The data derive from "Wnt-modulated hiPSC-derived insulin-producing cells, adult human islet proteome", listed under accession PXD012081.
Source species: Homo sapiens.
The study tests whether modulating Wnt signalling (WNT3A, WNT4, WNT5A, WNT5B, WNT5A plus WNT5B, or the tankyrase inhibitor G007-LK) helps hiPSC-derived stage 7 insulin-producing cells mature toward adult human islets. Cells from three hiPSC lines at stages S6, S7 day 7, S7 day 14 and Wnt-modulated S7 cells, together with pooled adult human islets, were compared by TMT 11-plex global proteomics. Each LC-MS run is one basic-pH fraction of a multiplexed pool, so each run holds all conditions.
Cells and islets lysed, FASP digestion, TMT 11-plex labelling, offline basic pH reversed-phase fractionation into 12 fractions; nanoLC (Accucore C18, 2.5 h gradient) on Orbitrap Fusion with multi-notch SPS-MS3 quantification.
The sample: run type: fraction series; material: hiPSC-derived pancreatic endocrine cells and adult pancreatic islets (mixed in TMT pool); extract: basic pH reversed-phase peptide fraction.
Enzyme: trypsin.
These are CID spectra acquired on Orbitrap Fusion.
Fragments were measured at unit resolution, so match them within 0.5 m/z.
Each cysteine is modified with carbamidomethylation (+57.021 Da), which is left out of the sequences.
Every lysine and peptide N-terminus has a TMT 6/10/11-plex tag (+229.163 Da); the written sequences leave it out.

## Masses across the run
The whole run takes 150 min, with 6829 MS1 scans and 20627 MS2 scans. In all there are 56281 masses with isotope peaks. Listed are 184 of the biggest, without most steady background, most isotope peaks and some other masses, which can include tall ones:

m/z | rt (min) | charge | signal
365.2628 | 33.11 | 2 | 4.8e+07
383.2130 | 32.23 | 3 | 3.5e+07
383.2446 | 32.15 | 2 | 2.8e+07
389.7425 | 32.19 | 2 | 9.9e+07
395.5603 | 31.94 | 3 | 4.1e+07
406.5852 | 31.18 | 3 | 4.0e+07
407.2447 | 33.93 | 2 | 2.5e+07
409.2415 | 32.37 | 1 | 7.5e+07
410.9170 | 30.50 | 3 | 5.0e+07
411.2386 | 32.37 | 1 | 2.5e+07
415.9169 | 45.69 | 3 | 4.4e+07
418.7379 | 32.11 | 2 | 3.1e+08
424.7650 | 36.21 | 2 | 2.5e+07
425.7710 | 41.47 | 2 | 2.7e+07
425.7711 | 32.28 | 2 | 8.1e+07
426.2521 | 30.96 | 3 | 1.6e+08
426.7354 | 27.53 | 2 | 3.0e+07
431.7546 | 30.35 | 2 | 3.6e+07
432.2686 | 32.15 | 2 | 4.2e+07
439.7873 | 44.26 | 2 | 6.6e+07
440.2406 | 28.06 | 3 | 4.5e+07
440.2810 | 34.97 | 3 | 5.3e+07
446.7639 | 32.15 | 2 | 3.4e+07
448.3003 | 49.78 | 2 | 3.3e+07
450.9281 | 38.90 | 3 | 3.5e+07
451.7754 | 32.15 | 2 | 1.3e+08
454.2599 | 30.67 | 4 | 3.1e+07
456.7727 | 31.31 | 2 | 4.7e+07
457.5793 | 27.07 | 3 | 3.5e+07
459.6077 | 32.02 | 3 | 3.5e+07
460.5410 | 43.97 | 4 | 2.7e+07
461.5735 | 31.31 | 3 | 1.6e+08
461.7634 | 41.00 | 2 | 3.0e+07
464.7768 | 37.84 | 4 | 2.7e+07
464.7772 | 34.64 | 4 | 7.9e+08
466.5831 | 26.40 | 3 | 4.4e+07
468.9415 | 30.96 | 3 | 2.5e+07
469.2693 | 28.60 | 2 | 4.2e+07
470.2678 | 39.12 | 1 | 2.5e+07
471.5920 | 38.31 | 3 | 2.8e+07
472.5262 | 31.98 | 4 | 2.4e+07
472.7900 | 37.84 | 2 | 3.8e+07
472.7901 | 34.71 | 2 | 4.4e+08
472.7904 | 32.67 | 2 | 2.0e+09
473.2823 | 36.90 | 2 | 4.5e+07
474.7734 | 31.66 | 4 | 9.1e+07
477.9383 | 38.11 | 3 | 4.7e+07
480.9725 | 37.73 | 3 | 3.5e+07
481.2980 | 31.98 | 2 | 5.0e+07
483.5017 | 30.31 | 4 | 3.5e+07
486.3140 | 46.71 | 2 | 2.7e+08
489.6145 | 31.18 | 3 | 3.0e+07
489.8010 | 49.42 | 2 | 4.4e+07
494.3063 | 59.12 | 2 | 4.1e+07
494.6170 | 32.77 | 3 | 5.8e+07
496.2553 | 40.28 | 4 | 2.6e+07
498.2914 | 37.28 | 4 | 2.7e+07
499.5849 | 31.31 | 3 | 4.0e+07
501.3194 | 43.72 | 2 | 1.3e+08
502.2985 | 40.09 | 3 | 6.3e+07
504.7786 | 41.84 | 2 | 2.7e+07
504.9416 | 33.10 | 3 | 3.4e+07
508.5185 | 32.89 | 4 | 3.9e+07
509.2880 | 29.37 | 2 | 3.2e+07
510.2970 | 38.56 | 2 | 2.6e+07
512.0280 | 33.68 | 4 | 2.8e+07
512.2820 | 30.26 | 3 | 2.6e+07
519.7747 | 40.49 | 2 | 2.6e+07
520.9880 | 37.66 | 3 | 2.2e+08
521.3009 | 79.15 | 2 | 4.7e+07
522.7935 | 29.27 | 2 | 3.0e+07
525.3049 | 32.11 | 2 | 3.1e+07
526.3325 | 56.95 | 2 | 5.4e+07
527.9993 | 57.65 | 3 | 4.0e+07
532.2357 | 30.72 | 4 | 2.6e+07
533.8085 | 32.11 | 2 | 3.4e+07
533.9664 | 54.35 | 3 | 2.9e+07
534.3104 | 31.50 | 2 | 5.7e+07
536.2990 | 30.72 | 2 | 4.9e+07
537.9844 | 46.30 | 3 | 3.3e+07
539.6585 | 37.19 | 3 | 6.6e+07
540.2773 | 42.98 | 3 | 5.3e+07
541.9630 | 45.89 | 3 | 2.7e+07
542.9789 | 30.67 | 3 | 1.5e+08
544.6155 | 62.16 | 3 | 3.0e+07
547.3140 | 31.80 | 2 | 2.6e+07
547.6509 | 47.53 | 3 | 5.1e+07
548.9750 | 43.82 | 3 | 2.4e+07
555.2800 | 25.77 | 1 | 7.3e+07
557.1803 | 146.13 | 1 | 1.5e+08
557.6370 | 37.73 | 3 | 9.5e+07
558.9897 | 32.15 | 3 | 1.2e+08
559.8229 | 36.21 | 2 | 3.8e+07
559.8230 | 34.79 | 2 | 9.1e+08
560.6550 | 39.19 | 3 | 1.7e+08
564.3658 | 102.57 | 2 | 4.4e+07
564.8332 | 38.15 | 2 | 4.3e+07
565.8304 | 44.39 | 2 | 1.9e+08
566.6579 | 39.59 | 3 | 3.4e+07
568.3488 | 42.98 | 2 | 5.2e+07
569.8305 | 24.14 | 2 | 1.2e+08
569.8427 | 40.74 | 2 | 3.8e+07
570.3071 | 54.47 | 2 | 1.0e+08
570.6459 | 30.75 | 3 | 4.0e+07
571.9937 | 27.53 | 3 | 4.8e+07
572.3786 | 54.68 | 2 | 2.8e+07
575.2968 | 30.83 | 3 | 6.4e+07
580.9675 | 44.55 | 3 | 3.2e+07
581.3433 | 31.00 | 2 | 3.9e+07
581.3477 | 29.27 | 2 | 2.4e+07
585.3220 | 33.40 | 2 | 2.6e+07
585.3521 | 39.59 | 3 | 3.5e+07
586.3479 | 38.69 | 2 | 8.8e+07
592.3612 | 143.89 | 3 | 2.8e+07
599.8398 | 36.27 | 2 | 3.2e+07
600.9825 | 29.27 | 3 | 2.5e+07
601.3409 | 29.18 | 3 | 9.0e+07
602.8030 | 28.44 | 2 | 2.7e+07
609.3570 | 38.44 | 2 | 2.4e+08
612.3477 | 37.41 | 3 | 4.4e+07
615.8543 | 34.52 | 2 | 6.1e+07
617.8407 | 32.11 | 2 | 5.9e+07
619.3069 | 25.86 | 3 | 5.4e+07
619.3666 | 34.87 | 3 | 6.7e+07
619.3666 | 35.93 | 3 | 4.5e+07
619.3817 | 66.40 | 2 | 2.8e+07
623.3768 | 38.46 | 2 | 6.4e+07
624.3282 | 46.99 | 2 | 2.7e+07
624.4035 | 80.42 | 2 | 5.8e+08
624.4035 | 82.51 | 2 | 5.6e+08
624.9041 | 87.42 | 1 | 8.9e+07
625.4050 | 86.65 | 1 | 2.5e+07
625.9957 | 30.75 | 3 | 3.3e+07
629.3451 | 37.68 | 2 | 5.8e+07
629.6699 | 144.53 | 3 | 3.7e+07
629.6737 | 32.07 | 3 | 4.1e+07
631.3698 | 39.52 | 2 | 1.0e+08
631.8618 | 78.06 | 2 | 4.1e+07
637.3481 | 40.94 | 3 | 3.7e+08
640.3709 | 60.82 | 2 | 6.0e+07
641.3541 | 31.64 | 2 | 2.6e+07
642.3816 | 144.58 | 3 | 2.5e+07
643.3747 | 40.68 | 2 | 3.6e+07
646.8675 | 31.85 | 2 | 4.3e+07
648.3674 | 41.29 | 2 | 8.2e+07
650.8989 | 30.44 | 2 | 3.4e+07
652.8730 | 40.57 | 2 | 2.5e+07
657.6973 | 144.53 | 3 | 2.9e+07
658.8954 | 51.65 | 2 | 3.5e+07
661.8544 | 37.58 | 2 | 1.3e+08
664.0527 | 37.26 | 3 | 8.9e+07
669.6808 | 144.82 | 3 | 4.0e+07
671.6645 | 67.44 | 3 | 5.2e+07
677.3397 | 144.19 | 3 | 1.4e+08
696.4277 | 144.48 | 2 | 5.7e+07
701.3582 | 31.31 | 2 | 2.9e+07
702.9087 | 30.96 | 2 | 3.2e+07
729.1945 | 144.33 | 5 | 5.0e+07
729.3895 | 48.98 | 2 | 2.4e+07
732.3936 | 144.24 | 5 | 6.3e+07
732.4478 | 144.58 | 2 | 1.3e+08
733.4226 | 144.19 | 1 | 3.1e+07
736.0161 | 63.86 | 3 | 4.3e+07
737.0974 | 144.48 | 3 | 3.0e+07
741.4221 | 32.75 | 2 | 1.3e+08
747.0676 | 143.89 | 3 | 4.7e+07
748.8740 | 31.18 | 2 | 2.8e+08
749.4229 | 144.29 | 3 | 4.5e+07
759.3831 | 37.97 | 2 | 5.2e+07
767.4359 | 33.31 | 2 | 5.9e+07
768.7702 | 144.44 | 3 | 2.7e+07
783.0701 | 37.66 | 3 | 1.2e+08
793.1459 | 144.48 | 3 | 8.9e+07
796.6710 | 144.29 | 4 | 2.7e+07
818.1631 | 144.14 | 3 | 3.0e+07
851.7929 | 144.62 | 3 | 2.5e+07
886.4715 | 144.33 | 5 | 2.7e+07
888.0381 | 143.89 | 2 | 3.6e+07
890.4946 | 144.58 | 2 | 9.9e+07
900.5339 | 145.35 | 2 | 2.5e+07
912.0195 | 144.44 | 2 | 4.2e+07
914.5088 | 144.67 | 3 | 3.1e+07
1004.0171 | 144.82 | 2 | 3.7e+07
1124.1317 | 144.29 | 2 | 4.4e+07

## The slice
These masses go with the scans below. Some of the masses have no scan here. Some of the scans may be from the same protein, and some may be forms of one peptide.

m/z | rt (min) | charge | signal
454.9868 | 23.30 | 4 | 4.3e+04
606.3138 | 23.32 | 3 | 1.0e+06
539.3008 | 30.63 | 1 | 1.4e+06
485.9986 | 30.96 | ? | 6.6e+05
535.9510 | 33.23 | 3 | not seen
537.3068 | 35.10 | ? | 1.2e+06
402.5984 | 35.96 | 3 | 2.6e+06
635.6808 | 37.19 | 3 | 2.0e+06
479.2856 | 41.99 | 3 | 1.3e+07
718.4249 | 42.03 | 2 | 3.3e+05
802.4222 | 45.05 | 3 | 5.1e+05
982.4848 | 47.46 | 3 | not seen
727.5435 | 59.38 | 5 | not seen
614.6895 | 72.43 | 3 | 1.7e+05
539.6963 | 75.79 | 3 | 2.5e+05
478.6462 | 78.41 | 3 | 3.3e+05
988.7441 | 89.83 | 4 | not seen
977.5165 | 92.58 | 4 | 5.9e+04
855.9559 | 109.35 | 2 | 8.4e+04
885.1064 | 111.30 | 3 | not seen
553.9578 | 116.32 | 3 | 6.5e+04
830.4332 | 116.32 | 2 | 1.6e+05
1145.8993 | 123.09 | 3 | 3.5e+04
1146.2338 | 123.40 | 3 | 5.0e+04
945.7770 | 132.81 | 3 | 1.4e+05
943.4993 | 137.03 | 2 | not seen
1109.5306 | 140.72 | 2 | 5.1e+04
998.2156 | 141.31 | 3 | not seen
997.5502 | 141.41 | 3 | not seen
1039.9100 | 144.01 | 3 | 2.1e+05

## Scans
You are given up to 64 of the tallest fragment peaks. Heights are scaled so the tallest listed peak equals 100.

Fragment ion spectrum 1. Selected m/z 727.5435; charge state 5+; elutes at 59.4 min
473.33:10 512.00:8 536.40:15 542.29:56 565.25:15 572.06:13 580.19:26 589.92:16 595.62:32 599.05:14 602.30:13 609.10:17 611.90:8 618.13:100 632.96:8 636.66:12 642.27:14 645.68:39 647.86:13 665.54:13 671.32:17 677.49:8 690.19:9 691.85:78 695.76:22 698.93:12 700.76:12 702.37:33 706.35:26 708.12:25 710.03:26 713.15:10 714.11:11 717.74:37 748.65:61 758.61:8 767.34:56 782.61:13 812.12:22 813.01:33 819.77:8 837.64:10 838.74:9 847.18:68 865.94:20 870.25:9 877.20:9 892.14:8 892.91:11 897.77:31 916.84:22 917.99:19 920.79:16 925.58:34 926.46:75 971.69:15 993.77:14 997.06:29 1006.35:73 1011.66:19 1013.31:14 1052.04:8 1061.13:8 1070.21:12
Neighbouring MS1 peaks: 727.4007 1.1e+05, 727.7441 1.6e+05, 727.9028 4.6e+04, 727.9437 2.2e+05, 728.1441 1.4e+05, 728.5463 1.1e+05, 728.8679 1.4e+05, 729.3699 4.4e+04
Peptide matches:
* DQECDKFNQCGTCNEFKECHAIR (confident, 99%)
Protein: Cathepsin Z (CTSZ, Q9UBR2)
Interpreted peaks: 473.33 -> b2; 602.30 -> b3; 710.03 -> y9++; 748.65 -> b8++; 847.18 -> y11++; 897.77 -> y12++; 971.69 -> b12++; 1006.35 -> y14++; 1070.21 -> y15++

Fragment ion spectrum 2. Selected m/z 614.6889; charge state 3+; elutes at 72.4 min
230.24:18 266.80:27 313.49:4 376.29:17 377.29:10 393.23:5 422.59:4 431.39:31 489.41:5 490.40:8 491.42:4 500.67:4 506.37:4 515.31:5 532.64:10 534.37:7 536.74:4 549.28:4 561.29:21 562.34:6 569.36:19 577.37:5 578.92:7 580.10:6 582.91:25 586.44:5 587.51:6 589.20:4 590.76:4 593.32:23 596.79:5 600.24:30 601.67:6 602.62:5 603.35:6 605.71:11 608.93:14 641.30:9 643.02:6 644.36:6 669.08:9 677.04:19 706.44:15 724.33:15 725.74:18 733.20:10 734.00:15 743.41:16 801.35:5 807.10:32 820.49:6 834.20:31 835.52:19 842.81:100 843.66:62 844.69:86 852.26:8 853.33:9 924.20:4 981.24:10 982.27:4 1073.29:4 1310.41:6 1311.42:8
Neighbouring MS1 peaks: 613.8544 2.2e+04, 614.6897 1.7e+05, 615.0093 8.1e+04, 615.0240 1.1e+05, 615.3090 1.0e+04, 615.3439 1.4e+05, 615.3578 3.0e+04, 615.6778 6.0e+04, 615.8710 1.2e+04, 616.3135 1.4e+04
Peptide matches:
* FIAYQETVEKR (confident, 99%)
Protein: HEAT repeat-containing protein 3 (HEATR3, Q7Z4Q2)
Interpreted peaks: 266.80 -> y2++; 431.39 -> y5++; 489.41 -> y10+++; 490.40 -> b2; 515.31 -> y2-NH3; 532.64 -> b7-H2O++ or y2; 561.29 -> b3; 562.34 -> b3 isotope; 608.93 -> p-H2O+++; 641.30 -> y8++; 644.36 -> y3-NH3; 677.04 -> y9++; 706.44 -> b4-H2O; 724.33 -> b4; 733.20 -> y10++; 743.41 -> y4-NH3; 834.20 -> b10++; 852.26 -> b5; 981.24 -> b6; 982.27 -> b6 isotope

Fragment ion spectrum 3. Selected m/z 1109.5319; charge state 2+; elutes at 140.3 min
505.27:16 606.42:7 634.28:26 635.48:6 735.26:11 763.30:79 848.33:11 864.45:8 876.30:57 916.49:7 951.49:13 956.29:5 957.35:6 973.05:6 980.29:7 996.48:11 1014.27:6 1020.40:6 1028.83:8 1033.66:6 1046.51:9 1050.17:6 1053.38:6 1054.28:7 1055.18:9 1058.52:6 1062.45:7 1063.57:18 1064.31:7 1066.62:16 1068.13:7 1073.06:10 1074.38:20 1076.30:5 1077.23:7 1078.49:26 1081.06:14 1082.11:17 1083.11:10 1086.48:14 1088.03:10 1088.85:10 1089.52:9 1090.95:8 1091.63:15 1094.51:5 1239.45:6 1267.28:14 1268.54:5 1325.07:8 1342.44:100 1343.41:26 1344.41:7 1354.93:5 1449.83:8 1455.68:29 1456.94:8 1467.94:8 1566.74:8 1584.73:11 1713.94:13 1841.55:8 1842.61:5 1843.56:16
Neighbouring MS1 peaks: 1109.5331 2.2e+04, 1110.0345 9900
Peptide matches:
* FQEELPMYSLSSSDEAR (confident, 99%)
Protein: Ubiquitin-conjugating enzyme E2 variant 3 (UEVLD, Q8IX04)
Interpreted peaks: 505.27 -> b2; 606.42 -> a3; 634.28 -> b3; 735.26 -> a4; 763.30 -> b4; 848.33 -> a5 or y15-H2O++; 864.45 -> y8; 876.30 -> b5; 951.49 -> y9; 956.29 -> b6-NH3; 1086.48 -> b7-H2O; 1342.44 -> y12; 1343.41 -> y12 isotope; 1449.83 -> b10-H2O; 1455.68 -> y13; 1566.74 -> y14-H2O; 1584.73 -> y14; 1713.94 -> y15; 1841.55 -> y16; 1842.61 -> y16 isotope; 1843.56 -> b14

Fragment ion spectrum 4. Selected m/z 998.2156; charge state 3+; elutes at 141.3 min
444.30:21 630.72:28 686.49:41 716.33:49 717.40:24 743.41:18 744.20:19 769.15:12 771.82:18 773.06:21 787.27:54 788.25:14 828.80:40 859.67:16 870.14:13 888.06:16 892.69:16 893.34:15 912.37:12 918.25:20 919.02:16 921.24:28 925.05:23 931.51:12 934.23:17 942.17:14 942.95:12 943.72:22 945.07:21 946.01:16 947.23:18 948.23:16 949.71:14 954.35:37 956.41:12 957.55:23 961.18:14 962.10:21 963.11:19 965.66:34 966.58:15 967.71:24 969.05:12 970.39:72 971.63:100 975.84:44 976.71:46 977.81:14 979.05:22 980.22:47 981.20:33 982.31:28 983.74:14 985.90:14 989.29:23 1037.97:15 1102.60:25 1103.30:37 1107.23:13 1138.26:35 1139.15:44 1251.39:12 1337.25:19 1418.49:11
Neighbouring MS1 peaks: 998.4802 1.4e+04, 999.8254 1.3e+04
Peptide matches:
* KSSPGTQDLLGIQTGMMAPENK via the M+2 peak (confident, 99%)
Protein: Centrosomal protein of 170 kDa (CEP170, Q5SW79)
Interpreted peaks: 716.33 -> y4; 717.40 -> y4 isotope; 743.41 -> b10++ or b3-H2O; 771.82 -> b11++; 787.27 -> y5; 788.25 -> y5 isotope; 828.80 -> b12++; 892.69 -> b13++; 934.23 -> b14-H2O++; 971.63 -> b15++; 1102.60 -> b17++; 1138.26 -> b18++; 1251.39 -> b20++

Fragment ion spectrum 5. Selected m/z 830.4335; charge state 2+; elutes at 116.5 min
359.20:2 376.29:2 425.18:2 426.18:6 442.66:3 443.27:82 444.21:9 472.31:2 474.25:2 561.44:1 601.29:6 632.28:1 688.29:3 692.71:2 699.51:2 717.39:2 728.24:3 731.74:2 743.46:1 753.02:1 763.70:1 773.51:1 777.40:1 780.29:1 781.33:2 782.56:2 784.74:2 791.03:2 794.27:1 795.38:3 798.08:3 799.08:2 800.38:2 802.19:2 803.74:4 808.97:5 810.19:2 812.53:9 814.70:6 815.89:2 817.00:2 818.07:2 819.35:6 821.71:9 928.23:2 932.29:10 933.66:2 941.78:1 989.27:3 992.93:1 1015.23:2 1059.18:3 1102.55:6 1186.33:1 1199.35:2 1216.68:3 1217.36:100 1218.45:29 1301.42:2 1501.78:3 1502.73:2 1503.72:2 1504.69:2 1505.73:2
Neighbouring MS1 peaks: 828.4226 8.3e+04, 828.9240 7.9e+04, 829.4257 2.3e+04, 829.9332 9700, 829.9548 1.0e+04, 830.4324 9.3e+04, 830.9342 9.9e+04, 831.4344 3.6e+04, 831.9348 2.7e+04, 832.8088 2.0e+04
Peptide matches:
* ELESMIGIDPGNR (confident, 99%)
Protein: D-glutamate cyclase, mitochondrial (DGLUCY, Q7Z3D6)
Interpreted peaks: 426.18 -> y4-NH3; 443.27 -> y4; 601.29 -> b3; 688.29 -> b4; 728.24 -> y7; 819.35 -> b5; 932.29 -> b6; 989.27 -> b7; 1102.55 -> b8; 1217.36 -> b9; 1218.45 -> b9 isotope

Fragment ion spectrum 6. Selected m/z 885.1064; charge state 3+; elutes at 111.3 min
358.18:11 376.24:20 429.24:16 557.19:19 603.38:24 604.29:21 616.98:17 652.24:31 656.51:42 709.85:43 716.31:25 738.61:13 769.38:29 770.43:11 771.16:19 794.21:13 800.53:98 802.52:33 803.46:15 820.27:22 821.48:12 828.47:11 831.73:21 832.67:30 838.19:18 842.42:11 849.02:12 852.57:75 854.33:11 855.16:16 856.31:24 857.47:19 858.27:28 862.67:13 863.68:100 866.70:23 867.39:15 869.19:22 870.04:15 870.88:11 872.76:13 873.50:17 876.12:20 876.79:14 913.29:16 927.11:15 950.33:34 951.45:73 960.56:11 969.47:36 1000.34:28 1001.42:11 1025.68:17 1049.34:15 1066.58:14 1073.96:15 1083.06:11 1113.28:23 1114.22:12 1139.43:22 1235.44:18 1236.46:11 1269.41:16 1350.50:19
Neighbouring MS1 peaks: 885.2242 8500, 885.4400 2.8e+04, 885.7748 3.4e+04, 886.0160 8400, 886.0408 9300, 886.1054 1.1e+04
Peptide matches:
* CEHDGVM[Oxidation]TGAN[Deamidated]GEVSFINIK (confident, 98%)
Protein: Eukaryotic translation initiation factor 3 subunit D (EIF3D, O15371)
Interpreted peaks: 376.24 -> y1; 603.38 -> y3; 616.98 -> b9++; 652.24 -> b10++; 656.51 -> b3; 709.85 -> b11++; 716.31 -> y4; 738.61 -> b12++; 771.16 -> b4; 802.52 -> b13++; 828.47 -> b5; 852.57 -> b14++; 863.68 -> y5; 950.33 -> y6; 960.56 -> b16-H2O++; 969.47 -> b16++; 1083.06 -> b18++; 1139.43 -> b19++

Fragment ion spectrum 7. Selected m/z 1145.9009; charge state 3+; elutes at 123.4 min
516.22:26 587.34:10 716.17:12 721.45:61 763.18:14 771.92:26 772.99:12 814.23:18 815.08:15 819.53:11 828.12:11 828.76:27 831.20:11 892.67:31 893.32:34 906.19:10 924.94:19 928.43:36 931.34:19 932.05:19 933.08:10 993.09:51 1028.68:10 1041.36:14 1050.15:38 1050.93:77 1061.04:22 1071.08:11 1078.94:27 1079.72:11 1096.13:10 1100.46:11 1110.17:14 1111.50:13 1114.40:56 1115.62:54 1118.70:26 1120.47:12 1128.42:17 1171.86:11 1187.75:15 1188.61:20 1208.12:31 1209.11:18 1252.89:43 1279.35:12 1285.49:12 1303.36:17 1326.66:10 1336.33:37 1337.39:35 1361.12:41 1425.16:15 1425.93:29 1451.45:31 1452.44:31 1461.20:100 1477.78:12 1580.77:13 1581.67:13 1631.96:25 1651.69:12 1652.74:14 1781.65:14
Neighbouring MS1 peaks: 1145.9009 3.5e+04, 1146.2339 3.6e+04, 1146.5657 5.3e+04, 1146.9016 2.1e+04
Peptide matches:
* IKGSSPGIQDTLEAEDGAFETDEAPEDR (confident, 99%)
Protein: WD repeat-containing protein 3 (WDR3, Q9UNX4)
Interpreted peaks: 516.22 -> y4; 716.17 -> y6; 721.45 -> b10++; 771.92 -> b11++; 831.20 -> y7; 893.32 -> b13++; 928.43 -> b14++; 931.34 -> b5; 932.05 -> y8; 933.08 -> y8 isotope; 993.09 -> b15++; 1041.36 -> b16-H2O++; 1050.93 -> b16++; 1061.04 -> y9; 1078.94 -> b17++; 1114.40 -> b18++; 1187.75 -> b19++; 1208.12 -> y10; 1209.11 -> y10 isotope; 1252.89 -> y23++ or b20++; 1279.35 -> y11; 1303.36 -> b21++; 1326.66 -> b9; 1336.33 -> y12; 1337.39 -> y12 isotope; 1361.12 -> b22++; 1425.16 -> b23++; 1451.45 -> y13; 1461.20 -> b24++

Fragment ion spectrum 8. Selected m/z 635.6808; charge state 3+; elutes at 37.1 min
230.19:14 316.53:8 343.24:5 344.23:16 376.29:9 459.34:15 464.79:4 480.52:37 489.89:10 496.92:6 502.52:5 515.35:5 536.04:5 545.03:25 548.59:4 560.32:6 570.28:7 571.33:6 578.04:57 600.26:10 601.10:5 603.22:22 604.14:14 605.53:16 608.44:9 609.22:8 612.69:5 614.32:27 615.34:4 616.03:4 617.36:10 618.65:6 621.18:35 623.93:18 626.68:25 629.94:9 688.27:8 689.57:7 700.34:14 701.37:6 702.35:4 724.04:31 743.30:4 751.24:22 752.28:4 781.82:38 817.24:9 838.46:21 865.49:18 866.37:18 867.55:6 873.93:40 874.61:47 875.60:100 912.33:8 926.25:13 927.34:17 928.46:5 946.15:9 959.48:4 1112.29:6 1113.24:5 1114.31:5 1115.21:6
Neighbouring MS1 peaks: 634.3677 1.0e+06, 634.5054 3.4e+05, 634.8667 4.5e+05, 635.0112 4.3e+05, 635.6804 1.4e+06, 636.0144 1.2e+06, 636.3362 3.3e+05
Peptide matches:
* LGCQEEGAAEVKR (confident, 99%)
Protein: G protein-coupled receptor kinase 5 (GRK5, P34947)
Interpreted peaks: 316.53 -> y3++; 343.24 -> b1; 464.79 -> b6-H2O++; 480.52 -> y7++; 515.35 -> y2-NH3; 545.03 -> y8++; 560.32 -> b3; 614.32 -> y3-NH3; 615.34 -> y3-NH3 isotope; 629.94 -> p-H2O+++; 688.27 -> b4; 781.82 -> y12++; 817.24 -> b5; 866.37 -> b12++; 959.48 -> y7

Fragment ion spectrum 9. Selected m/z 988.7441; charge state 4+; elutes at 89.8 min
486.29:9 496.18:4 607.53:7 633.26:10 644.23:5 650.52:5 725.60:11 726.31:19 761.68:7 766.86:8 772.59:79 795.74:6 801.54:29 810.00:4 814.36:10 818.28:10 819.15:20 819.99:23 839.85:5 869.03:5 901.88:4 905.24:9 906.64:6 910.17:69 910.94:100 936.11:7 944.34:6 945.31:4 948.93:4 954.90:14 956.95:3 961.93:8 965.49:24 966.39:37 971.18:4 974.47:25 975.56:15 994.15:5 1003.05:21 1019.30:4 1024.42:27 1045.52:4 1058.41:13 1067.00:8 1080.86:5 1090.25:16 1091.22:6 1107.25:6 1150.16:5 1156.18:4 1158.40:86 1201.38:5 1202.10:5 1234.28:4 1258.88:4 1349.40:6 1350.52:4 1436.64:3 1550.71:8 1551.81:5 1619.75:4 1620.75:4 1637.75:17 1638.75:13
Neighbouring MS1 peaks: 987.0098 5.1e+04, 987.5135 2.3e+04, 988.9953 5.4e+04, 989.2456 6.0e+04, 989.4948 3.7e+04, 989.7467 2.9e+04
Peptide matches:
* NAAFGQSGGAGSDSNSPGNVQPNSAPSVESHPVLEK (confident, 99%)
Protein: YTH domain-containing family protein 1 (YTHDF1, Q9BYJ9)
Interpreted peaks: 486.29 -> b3; 633.26 -> b4; 726.31 -> y11++; 772.59 -> y20+++; 801.54 -> y21+++; 814.36 -> y5; 818.28 -> b6; 819.15 -> b16++; 905.24 -> b7; 910.94 -> y15++; 954.90 -> y26+++; 974.47 -> y16++; 1003.05 -> b20++; 1019.30 -> b9; 1024.42 -> y17++; 1058.41 -> b21-H2O++ or b21-NH3++; 1067.00 -> b21++; 1080.86 -> y18++; 1090.25 -> b10; 1091.22 -> b10 isotope; 1158.40 -> y20++; 1234.28 -> b12; 1349.40 -> b13; 1350.52 -> b13 isotope; 1436.64 -> b14; 1550.71 -> b15; 1551.81 -> b15 isotope; 1637.75 -> b16; 1638.75 -> b16 isotope

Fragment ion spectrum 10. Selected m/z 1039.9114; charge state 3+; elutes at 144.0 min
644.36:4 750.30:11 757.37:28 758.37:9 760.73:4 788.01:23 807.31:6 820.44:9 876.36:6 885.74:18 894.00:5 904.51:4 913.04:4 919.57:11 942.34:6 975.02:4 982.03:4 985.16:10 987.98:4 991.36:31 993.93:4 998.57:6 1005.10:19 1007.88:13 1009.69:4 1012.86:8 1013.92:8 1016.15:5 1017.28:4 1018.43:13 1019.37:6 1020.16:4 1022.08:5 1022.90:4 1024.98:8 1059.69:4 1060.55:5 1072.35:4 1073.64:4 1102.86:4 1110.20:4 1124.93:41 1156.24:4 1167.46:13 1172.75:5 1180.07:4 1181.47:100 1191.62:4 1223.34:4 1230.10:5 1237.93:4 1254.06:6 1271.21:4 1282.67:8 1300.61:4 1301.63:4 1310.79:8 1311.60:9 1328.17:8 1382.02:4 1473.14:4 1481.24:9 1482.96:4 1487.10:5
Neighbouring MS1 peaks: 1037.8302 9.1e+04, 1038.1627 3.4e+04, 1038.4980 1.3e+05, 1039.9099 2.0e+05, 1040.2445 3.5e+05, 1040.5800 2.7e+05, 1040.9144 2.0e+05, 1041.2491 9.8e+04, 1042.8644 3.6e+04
Peptide matches:
* VSEVYPEKEELKELPPVTSEQ (probable, 90%)
Protein: Solute carrier family 2, facilitated glucose transporter member 5 (SLC2A5, P22732)
Interpreted peaks: 644.36 -> b4; 750.30 -> b13+++; 757.37 -> y7; 758.37 -> y7 isotope; 788.01 -> b14+++; 807.31 -> b5; 820.44 -> b15+++; 885.74 -> b17+++; 904.51 -> b6; 919.57 -> b18+++; 991.36 -> b20+++; 1124.93 -> b13++; 1156.24 -> y16++; 1181.47 -> b14++; 1328.17 -> b17++

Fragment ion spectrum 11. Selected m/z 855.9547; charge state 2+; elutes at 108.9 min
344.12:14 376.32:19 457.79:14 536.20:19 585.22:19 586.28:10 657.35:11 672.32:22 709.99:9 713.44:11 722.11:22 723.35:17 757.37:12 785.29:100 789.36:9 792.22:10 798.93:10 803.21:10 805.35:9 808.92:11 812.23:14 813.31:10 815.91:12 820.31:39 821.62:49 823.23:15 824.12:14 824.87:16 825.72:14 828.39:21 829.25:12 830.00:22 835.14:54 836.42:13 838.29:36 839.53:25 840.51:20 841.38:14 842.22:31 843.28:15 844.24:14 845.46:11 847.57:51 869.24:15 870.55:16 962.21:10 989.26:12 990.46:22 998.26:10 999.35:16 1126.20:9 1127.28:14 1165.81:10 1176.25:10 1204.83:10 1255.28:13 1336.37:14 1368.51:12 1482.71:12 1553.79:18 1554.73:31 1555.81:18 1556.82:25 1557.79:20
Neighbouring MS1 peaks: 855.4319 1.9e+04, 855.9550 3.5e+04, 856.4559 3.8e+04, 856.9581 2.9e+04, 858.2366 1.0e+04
Peptide matches:
* NLQQEFWCK (confident, 99%)
Protein: Nuclear pore complex protein Nup160 (NUP160, Q12769)
Interpreted peaks: 344.12 -> b1; 376.32 -> y1; 536.20 -> y2; 585.22 -> b3; 586.28 -> b3 isotope; 713.44 -> b4; 722.11 -> y3; 842.22 -> b5; 843.28 -> b5 isotope; 869.24 -> y4; 989.26 -> b6; 998.26 -> y5; 1126.20 -> y6

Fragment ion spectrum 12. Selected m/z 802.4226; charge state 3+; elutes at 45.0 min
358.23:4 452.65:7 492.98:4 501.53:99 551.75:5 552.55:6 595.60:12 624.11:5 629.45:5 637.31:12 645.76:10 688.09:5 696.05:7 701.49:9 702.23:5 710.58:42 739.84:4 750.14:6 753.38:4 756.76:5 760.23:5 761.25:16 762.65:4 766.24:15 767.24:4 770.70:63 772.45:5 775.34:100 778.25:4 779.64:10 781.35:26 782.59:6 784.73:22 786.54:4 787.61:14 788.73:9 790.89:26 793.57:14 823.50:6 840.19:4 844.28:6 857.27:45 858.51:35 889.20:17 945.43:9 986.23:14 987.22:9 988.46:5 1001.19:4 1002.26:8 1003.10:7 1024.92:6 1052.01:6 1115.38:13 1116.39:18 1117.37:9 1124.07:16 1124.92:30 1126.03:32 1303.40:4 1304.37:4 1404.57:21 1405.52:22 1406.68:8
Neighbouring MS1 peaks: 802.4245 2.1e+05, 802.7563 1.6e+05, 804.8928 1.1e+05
Peptide matches:
* QKNGDTSTEEPMLNVQR (confident, 99%)
Protein: Small ribosomal subunit protein mS34 (MRPS34, P82930)
Interpreted peaks: 501.53 -> b5++; 551.75 -> b6++; 595.60 -> b7++; 637.31 -> b8-NH3++ or b8-H2O++; 645.76 -> b8++; 701.49 -> b9-H2O++; 710.58 -> b9++; 766.24 -> b10-NH3++ or b10-H2O++; 775.34 -> b10++; 779.64 -> y14-H2O++; 823.50 -> b11++; 857.27 -> y7; 889.20 -> b12++; 945.43 -> b13++; 986.23 -> y8; 987.22 -> y8 isotope; 1052.01 -> b15++; 1115.38 -> y9; 1116.39 -> b16++; 1303.40 -> y11; 1404.57 -> y12; 1405.52 -> y12 isotope

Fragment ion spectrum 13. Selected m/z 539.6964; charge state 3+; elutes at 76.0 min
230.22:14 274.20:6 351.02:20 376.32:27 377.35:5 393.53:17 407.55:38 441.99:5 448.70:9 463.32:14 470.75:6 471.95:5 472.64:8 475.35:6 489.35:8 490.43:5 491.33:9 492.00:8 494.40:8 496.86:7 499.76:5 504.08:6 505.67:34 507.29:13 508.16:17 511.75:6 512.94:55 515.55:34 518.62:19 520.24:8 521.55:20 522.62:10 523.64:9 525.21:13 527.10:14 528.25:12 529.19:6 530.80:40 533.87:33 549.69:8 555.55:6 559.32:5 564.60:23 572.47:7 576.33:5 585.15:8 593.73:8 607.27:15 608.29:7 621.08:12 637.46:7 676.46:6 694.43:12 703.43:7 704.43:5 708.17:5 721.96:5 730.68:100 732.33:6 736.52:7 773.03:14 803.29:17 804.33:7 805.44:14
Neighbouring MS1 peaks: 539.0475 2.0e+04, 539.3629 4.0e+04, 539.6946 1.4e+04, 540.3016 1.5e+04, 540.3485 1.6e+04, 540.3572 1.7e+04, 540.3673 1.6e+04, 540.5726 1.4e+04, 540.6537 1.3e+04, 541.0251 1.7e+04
Peptide matches:
* KLNARISK (likely, 80%)
* something unlisted (unlikely, 20%)
Protein: ELMO domain-containing protein 2 (ELMOD2, Q8IZ81), if the peptide is right
Interpreted peaks: 351.02 -> b2++; 376.32 -> y1; 377.35 -> y1 isotope; 463.32 -> y2; 515.55 -> y7++; 521.55 -> b5++; 533.87 -> p-H2O+++; 576.33 -> y3

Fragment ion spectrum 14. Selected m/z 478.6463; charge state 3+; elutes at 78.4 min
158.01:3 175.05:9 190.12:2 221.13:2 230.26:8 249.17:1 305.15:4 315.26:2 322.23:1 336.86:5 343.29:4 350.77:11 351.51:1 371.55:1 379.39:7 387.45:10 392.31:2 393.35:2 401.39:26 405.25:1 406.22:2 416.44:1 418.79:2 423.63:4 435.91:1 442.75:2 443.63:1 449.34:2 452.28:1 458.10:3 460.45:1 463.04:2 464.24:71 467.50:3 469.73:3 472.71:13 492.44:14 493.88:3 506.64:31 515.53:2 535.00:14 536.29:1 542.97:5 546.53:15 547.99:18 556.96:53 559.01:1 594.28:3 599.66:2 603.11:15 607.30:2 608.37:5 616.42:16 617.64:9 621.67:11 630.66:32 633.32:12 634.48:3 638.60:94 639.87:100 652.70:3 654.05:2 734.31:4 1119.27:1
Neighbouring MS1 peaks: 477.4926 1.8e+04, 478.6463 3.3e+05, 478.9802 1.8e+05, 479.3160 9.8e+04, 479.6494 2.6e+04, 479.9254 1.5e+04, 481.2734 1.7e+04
Peptide matches:
* LKTPITFR (confident, 99%)
Protein: Coagulation factor X (F10, P00742)
Interpreted peaks: 158.01 -> y1-NH3; 175.05 -> y1; 305.15 -> y2-NH3; 315.26 -> a1; 343.29 -> b1; 350.77 -> b2++; 401.39 -> b3++; 406.22 -> y3-NH3; 472.71 -> p-H2O+++; 506.64 -> b5++; 536.29 -> y4; 546.53 -> y7++; 547.99 -> b6-H2O++; 556.96 -> b6++; 616.42 -> y5-NH3; 621.67 -> b7-H2O++; 630.66 -> b7++; 633.32 -> y5; 634.48 -> y5 isotope; 734.31 -> y6

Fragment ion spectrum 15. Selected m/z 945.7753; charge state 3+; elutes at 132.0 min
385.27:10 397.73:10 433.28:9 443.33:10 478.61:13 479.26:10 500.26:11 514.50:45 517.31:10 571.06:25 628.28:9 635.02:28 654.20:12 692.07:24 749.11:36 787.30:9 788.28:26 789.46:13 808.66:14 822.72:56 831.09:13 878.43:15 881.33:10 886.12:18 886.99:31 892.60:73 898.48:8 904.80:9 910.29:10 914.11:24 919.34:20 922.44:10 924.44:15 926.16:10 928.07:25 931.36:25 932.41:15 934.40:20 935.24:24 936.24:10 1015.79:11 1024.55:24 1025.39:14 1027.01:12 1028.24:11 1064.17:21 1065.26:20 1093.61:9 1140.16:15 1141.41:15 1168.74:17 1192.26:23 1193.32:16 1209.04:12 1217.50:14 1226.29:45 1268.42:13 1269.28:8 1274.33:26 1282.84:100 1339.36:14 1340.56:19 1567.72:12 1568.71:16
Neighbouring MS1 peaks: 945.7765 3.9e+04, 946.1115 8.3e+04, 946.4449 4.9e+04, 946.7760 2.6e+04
Peptide matches:
* ASEHACAALQNNFQEFCQDLPR (confident, 99%)
Protein: Envoplakin (EVPL, Q92817)
Interpreted peaks: 443.33 -> b6++; 478.61 -> b7++; 500.26 -> y4; 514.50 -> b8++; 628.28 -> y5; 654.20 -> b4; 692.07 -> b11++; 749.11 -> b12++; 788.28 -> y6; 789.46 -> y6 isotope; 822.72 -> b13++; 886.12 -> b14++; 904.80 -> y14++; 935.24 -> y7; 936.24 -> y7 isotope; 1024.55 -> b16++; 1064.17 -> y8; 1168.74 -> b18++; 1192.26 -> y9; 1193.32 -> y9 isotope; 1226.29 -> b19++; 1268.42 -> b10; 1269.28 -> b10 isotope; 1282.84 -> b20++; 1339.36 -> y10

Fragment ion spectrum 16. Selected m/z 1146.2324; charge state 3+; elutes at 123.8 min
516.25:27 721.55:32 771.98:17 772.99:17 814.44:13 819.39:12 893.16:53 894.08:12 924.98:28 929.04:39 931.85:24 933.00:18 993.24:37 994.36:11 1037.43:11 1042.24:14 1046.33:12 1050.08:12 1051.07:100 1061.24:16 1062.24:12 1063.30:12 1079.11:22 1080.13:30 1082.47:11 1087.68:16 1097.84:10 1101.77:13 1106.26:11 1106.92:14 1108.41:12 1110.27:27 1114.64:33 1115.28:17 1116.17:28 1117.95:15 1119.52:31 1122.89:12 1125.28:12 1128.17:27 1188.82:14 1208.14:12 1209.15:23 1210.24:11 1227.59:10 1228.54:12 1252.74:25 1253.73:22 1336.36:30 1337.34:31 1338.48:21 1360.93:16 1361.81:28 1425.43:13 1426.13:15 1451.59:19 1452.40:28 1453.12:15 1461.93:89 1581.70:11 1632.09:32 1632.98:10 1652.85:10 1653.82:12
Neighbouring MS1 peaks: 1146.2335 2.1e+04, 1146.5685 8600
Peptide matches:
* IKGSSPGIQDTLEAEDGAFETDEAPEDR via the M+1 peak (probable, 85%)
* something unlisted (unlikely, 15%)
Protein: WD repeat-containing protein 3 (WDR3, Q9UNX4)
Interpreted peaks: 516.25 -> y4; 721.55 -> b10++; 771.98 -> b11++; 893.16 -> b13++; 993.24 -> b15++; 1061.24 -> y9; 1062.24 -> y9 isotope; 1079.11 -> b17++; 1114.64 -> b18++; 1119.52 -> y20++; 1252.74 -> b20++; 1360.93 -> b22++; 1425.43 -> b23++; 1451.59 -> y13

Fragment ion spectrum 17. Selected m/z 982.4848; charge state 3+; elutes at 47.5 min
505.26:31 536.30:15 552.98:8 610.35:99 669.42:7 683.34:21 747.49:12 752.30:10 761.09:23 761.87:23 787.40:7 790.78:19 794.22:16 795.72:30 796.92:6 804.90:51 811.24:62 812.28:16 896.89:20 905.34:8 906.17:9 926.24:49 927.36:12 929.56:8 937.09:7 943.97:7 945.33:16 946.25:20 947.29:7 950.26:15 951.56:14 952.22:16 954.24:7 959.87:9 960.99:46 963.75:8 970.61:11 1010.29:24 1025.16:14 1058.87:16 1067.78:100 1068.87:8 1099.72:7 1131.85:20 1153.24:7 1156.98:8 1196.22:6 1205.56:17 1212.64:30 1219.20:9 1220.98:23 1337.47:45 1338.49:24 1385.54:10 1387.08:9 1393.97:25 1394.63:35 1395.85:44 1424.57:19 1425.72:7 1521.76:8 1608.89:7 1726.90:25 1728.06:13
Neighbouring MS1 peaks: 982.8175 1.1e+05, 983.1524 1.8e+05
Peptide matches:
* CDQNKDSSQSPSQVDQFCK (confident, 99%)
Protein: Ras-related protein Rab-32 (RAB32, Q13637)
Interpreted peaks: 505.26 -> b2; 536.30 -> y2; 552.98 -> b5++; 610.35 -> b6++; 669.42 -> y9++; 683.34 -> y3; 747.49 -> b4; 752.30 -> b9-H2O++; 795.72 -> b10-H2O++; 804.90 -> b10++; 811.24 -> y4; 812.28 -> y4 isotope; 896.89 -> b12++; 926.24 -> y5; 927.36 -> y5 isotope; 960.99 -> b13++; 1010.29 -> b14++; 1058.87 -> b15-H2O++; 1067.78 -> b15++; 1131.85 -> b16++; 1156.98 -> y16++; 1205.56 -> b17++; 1220.98 -> y17++; 1337.47 -> y9; 1338.49 -> y9 isotope; 1424.57 -> y10; 1425.72 -> y10 isotope; 1521.76 -> b9; 1608.89 -> b10; 1726.90 -> y13; 1728.06 -> y13 isotope

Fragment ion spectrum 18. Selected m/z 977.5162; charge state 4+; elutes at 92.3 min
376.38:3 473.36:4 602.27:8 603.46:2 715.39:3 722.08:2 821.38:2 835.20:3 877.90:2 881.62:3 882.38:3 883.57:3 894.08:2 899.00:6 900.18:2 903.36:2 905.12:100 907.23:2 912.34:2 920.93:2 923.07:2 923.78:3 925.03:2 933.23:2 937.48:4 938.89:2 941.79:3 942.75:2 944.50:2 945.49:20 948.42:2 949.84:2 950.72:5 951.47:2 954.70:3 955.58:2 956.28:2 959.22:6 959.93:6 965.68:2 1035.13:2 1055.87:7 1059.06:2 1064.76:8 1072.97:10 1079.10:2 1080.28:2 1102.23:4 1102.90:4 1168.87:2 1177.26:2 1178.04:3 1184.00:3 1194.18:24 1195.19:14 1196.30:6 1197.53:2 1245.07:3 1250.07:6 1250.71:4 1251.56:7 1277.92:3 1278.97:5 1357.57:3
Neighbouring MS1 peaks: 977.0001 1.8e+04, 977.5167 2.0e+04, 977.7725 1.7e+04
Peptide matches:
* EANNYEEDPNKPTSWTENQAGKIPEK via the M+1 peak (likely, 80%)
* something unlisted (unlikely, 20%)
Protein: Secretogranin-3 (SCG3, Q8WXD2), if the peptide is right
Interpreted peaks: 376.38 -> y1; 715.39 -> y4; 722.08 -> y9++; 821.38 -> b5; 905.12 -> y18+++; 1072.97 -> y5 or y15++; 1251.56 -> y16++

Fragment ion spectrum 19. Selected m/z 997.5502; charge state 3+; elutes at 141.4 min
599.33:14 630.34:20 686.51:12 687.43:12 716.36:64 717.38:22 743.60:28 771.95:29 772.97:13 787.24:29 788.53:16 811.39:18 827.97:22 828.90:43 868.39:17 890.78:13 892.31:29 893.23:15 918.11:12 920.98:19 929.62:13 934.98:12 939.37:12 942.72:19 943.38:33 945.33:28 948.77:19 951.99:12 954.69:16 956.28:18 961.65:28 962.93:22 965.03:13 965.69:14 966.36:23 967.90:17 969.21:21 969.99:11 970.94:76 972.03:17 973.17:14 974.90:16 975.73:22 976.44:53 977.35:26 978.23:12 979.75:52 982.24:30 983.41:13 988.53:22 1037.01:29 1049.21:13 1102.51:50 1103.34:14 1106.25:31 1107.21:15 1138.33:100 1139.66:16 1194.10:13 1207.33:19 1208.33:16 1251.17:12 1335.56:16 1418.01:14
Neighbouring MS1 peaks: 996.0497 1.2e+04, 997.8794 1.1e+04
Peptide matches:
* KSSPGTQDLLGIQTGMMAPENK (confident, 99%)
Protein: Centrosomal protein of 170 kDa (CEP170, Q5SW79)
Interpreted peaks: 630.34 -> b8++; 716.36 -> y4; 717.38 -> y4 isotope; 771.95 -> b11++; 787.24 -> y5; 828.90 -> b12++; 892.31 -> b13++; 943.38 -> b14++; 1037.01 -> b16++; 1049.21 -> y7; 1102.51 -> b17++; 1106.25 -> y8; 1107.21 -> y8 isotope; 1138.33 -> b18++; 1207.33 -> y9; 1208.33 -> y9 isotope; 1251.17 -> b20++; 1335.56 -> y10

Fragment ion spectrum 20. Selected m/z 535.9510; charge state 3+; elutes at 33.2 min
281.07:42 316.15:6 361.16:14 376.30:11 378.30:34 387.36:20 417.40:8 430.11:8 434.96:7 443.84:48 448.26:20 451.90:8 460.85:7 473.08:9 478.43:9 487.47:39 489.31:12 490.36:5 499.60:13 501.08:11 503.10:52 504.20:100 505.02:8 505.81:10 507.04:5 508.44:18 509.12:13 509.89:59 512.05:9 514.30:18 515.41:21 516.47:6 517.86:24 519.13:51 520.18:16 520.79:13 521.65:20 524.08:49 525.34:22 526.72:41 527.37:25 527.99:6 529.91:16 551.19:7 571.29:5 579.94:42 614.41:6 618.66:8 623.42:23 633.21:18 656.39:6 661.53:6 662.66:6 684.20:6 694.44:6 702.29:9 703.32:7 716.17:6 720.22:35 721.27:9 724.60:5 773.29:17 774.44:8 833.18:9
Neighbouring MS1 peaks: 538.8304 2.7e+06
Peptide matches:
* VASAGSAISNASGER (confident, 99%)
Protein: E3 ubiquitin-protein ligase MIB1 (MIB1, Q86YT6)
Interpreted peaks: 361.16 -> y3; 378.30 -> b7-H2O++; 387.36 -> b7++; 417.40 -> y8++; 430.11 -> y4-H2O; 443.84 -> b8++; 448.26 -> y4; 478.43 -> b9-H2O++; 487.47 -> b9++; 501.08 -> y5-H2O; 519.13 -> y5; 520.18 -> y5 isotope; 529.91 -> p-H2O+++; 579.94 -> b11++; 623.42 -> b12++; 633.21 -> y6; 702.29 -> b6; 720.22 -> y7; 721.27 -> y7 isotope; 773.29 -> b7; 774.44 -> b7 isotope; 833.18 -> y8

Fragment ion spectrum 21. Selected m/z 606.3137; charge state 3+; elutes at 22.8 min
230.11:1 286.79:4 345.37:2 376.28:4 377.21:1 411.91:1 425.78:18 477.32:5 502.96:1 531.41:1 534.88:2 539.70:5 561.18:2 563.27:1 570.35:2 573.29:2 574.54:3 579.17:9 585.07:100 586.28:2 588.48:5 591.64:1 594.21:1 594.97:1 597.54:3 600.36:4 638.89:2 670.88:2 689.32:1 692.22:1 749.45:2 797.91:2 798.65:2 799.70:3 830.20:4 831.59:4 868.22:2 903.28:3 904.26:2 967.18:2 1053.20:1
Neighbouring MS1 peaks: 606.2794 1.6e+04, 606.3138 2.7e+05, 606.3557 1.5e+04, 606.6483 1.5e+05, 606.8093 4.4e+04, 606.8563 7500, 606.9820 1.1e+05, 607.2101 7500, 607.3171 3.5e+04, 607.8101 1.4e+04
Peptide matches:
* ARDYDAM[Oxidation]GSQTK (confident, 99%)
Protein: RuvB-like 2 (RUVBL2, Q9Y230)
Interpreted peaks: 286.79 -> b3++; 376.28 -> y1; 377.21 -> y1 isotope; 425.78 -> b5++; 477.32 -> y2; 534.88 -> b7++; 588.48 -> y3-NH3; 600.36 -> p-H2O+++; 670.88 -> b10++; 749.45 -> y5

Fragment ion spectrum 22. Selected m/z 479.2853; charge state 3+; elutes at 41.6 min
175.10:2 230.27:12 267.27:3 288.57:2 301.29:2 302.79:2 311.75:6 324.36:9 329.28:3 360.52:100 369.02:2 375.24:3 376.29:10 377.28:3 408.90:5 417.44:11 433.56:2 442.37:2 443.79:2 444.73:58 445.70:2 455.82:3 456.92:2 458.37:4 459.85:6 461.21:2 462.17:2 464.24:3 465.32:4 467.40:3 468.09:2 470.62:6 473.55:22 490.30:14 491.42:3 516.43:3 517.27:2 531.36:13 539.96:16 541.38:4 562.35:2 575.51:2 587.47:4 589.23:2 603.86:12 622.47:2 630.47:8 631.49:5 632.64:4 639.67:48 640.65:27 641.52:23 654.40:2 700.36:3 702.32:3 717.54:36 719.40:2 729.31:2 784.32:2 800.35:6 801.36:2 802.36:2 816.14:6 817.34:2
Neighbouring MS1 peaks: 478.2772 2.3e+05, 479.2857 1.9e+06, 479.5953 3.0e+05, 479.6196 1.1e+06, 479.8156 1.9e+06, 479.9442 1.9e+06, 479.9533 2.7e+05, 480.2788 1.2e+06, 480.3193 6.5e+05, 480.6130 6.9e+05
Peptide matches:
* FRADNLNK (confident, 99%)
Protein: Serine--tRNA ligase, cytoplasmic (SARS1, P49591)
Interpreted peaks: 360.52 -> b4++; 376.29 -> y1; 417.44 -> b5++; 473.55 -> p-H2O+++; 490.30 -> y2; 491.42 -> y2 isotope; 516.43 -> b2-NH3; 587.47 -> b3-NH3; 717.54 -> y4; 719.40 -> b4

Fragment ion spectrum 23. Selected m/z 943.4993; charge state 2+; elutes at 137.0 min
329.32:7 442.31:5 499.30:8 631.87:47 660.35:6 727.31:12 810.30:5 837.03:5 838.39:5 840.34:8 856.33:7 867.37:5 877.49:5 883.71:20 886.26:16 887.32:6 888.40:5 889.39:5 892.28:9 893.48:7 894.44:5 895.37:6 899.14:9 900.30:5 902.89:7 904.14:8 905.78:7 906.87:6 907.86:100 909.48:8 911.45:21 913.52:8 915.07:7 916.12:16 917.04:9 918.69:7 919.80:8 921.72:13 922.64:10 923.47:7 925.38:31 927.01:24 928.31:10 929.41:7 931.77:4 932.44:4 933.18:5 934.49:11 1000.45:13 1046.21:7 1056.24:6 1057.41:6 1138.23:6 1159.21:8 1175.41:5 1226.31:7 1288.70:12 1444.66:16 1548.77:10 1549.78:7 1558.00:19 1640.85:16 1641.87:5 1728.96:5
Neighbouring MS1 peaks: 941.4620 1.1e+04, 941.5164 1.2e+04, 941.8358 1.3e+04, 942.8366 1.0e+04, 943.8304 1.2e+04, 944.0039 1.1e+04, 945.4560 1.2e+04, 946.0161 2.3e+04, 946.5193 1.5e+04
Peptide matches:
* VIGVELCPEAVEDAR (confident, 99%)
Protein: tRNA (uracil-5-)-methyltransferase homolog A (TRMT2A, Q8IZ69)
Interpreted peaks: 329.32 -> b1; 442.31 -> b2; 499.30 -> b3; 660.35 -> y6; 727.31 -> b5; 840.34 -> b6; 886.26 -> y8; 887.32 -> y8 isotope; 934.49 -> p-H2O++; 1000.45 -> b7; 1046.21 -> y9; 1159.21 -> y10; 1288.70 -> y11; 1444.66 -> y13; 1558.00 -> y14; 1640.85 -> b13; 1641.87 -> b13 isotope

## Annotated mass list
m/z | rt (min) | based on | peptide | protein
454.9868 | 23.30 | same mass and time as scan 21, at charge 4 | ARDYDAM[Oxidation]GSQTK | RUVBL2
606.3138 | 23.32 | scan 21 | ARDYDAM[Oxidation]GSQTK | RUVBL2
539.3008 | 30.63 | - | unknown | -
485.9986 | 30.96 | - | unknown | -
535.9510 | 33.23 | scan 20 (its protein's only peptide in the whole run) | VASAGSAISNASGER | MIB1 (rests on one peptide)
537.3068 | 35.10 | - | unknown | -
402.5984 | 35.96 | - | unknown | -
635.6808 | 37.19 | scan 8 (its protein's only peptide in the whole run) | LGCQEEGAAEVKR | GRK5 (rests on one peptide)
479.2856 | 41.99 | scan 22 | FRADNLNK | SARS1
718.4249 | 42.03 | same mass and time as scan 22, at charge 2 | FRADNLNK | SARS1
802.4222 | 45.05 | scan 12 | QKNGDTSTEEPMLNVQR | MRPS34
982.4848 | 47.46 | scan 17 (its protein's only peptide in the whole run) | CDQNKDSSQSPSQVDQFCK | RAB32 (rests on one peptide)
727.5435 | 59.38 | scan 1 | DQECDKFNQCGTCNEFKECHAIR | CTSZ
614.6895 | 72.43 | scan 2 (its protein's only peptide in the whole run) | FIAYQETVEKR | HEATR3 (rests on one peptide)
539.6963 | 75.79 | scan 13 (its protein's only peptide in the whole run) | KLNARISK (uncertain) | ELMOD2, if the peptide is right (rests on one peptide)
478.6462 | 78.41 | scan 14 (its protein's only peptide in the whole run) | LKTPITFR | F10 (rests on one peptide)
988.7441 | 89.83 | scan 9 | NAAFGQSGGAGSDSNSPGNVQPNSAPSVESHPVLEK | YTHDF1
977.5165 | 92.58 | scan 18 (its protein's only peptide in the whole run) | EANNYEEDPNKPTSWTENQAGKIPEK via the M+1 peak (uncertain) | SCG3, if the peptide is right (rests on one peptide)
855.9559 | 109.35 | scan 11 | NLQQEFWCK | NUP160
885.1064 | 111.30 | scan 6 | CEHDGVM[Oxidation]TGAN[Deamidated]GEVSFINIK | EIF3D
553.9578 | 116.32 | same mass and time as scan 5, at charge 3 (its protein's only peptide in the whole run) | ELESMIGIDPGNR | DGLUCY (rests on one peptide)
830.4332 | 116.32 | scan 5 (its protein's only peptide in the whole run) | ELESMIGIDPGNR | DGLUCY (rests on one peptide)
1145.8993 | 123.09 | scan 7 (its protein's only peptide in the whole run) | IKGSSPGIQDTLEAEDGAFETDEAPEDR | WDR3 (rests on one peptide)
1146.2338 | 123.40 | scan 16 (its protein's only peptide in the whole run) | IKGSSPGIQDTLEAEDGAFETDEAPEDR via the M+1 peak | WDR3 (rests on one peptide)
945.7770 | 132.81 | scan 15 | ASEHACAALQNNFQEFCQDLPR | EVPL
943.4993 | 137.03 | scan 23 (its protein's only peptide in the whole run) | VIGVELCPEAVEDAR | TRMT2A (rests on one peptide)
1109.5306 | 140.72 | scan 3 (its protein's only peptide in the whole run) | FQEELPMYSLSSSDEAR | UEVLD (rests on one peptide)
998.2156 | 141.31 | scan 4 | KSSPGTQDLLGIQTGMMAPENK via the M+2 peak | CEP170
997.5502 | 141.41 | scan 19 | KSSPGTQDLLGIQTGMMAPENK | CEP170
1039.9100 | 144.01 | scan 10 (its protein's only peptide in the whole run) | VSEVYPEKEELKELPPVTSEQ | SLC2A5 (rests on one peptide)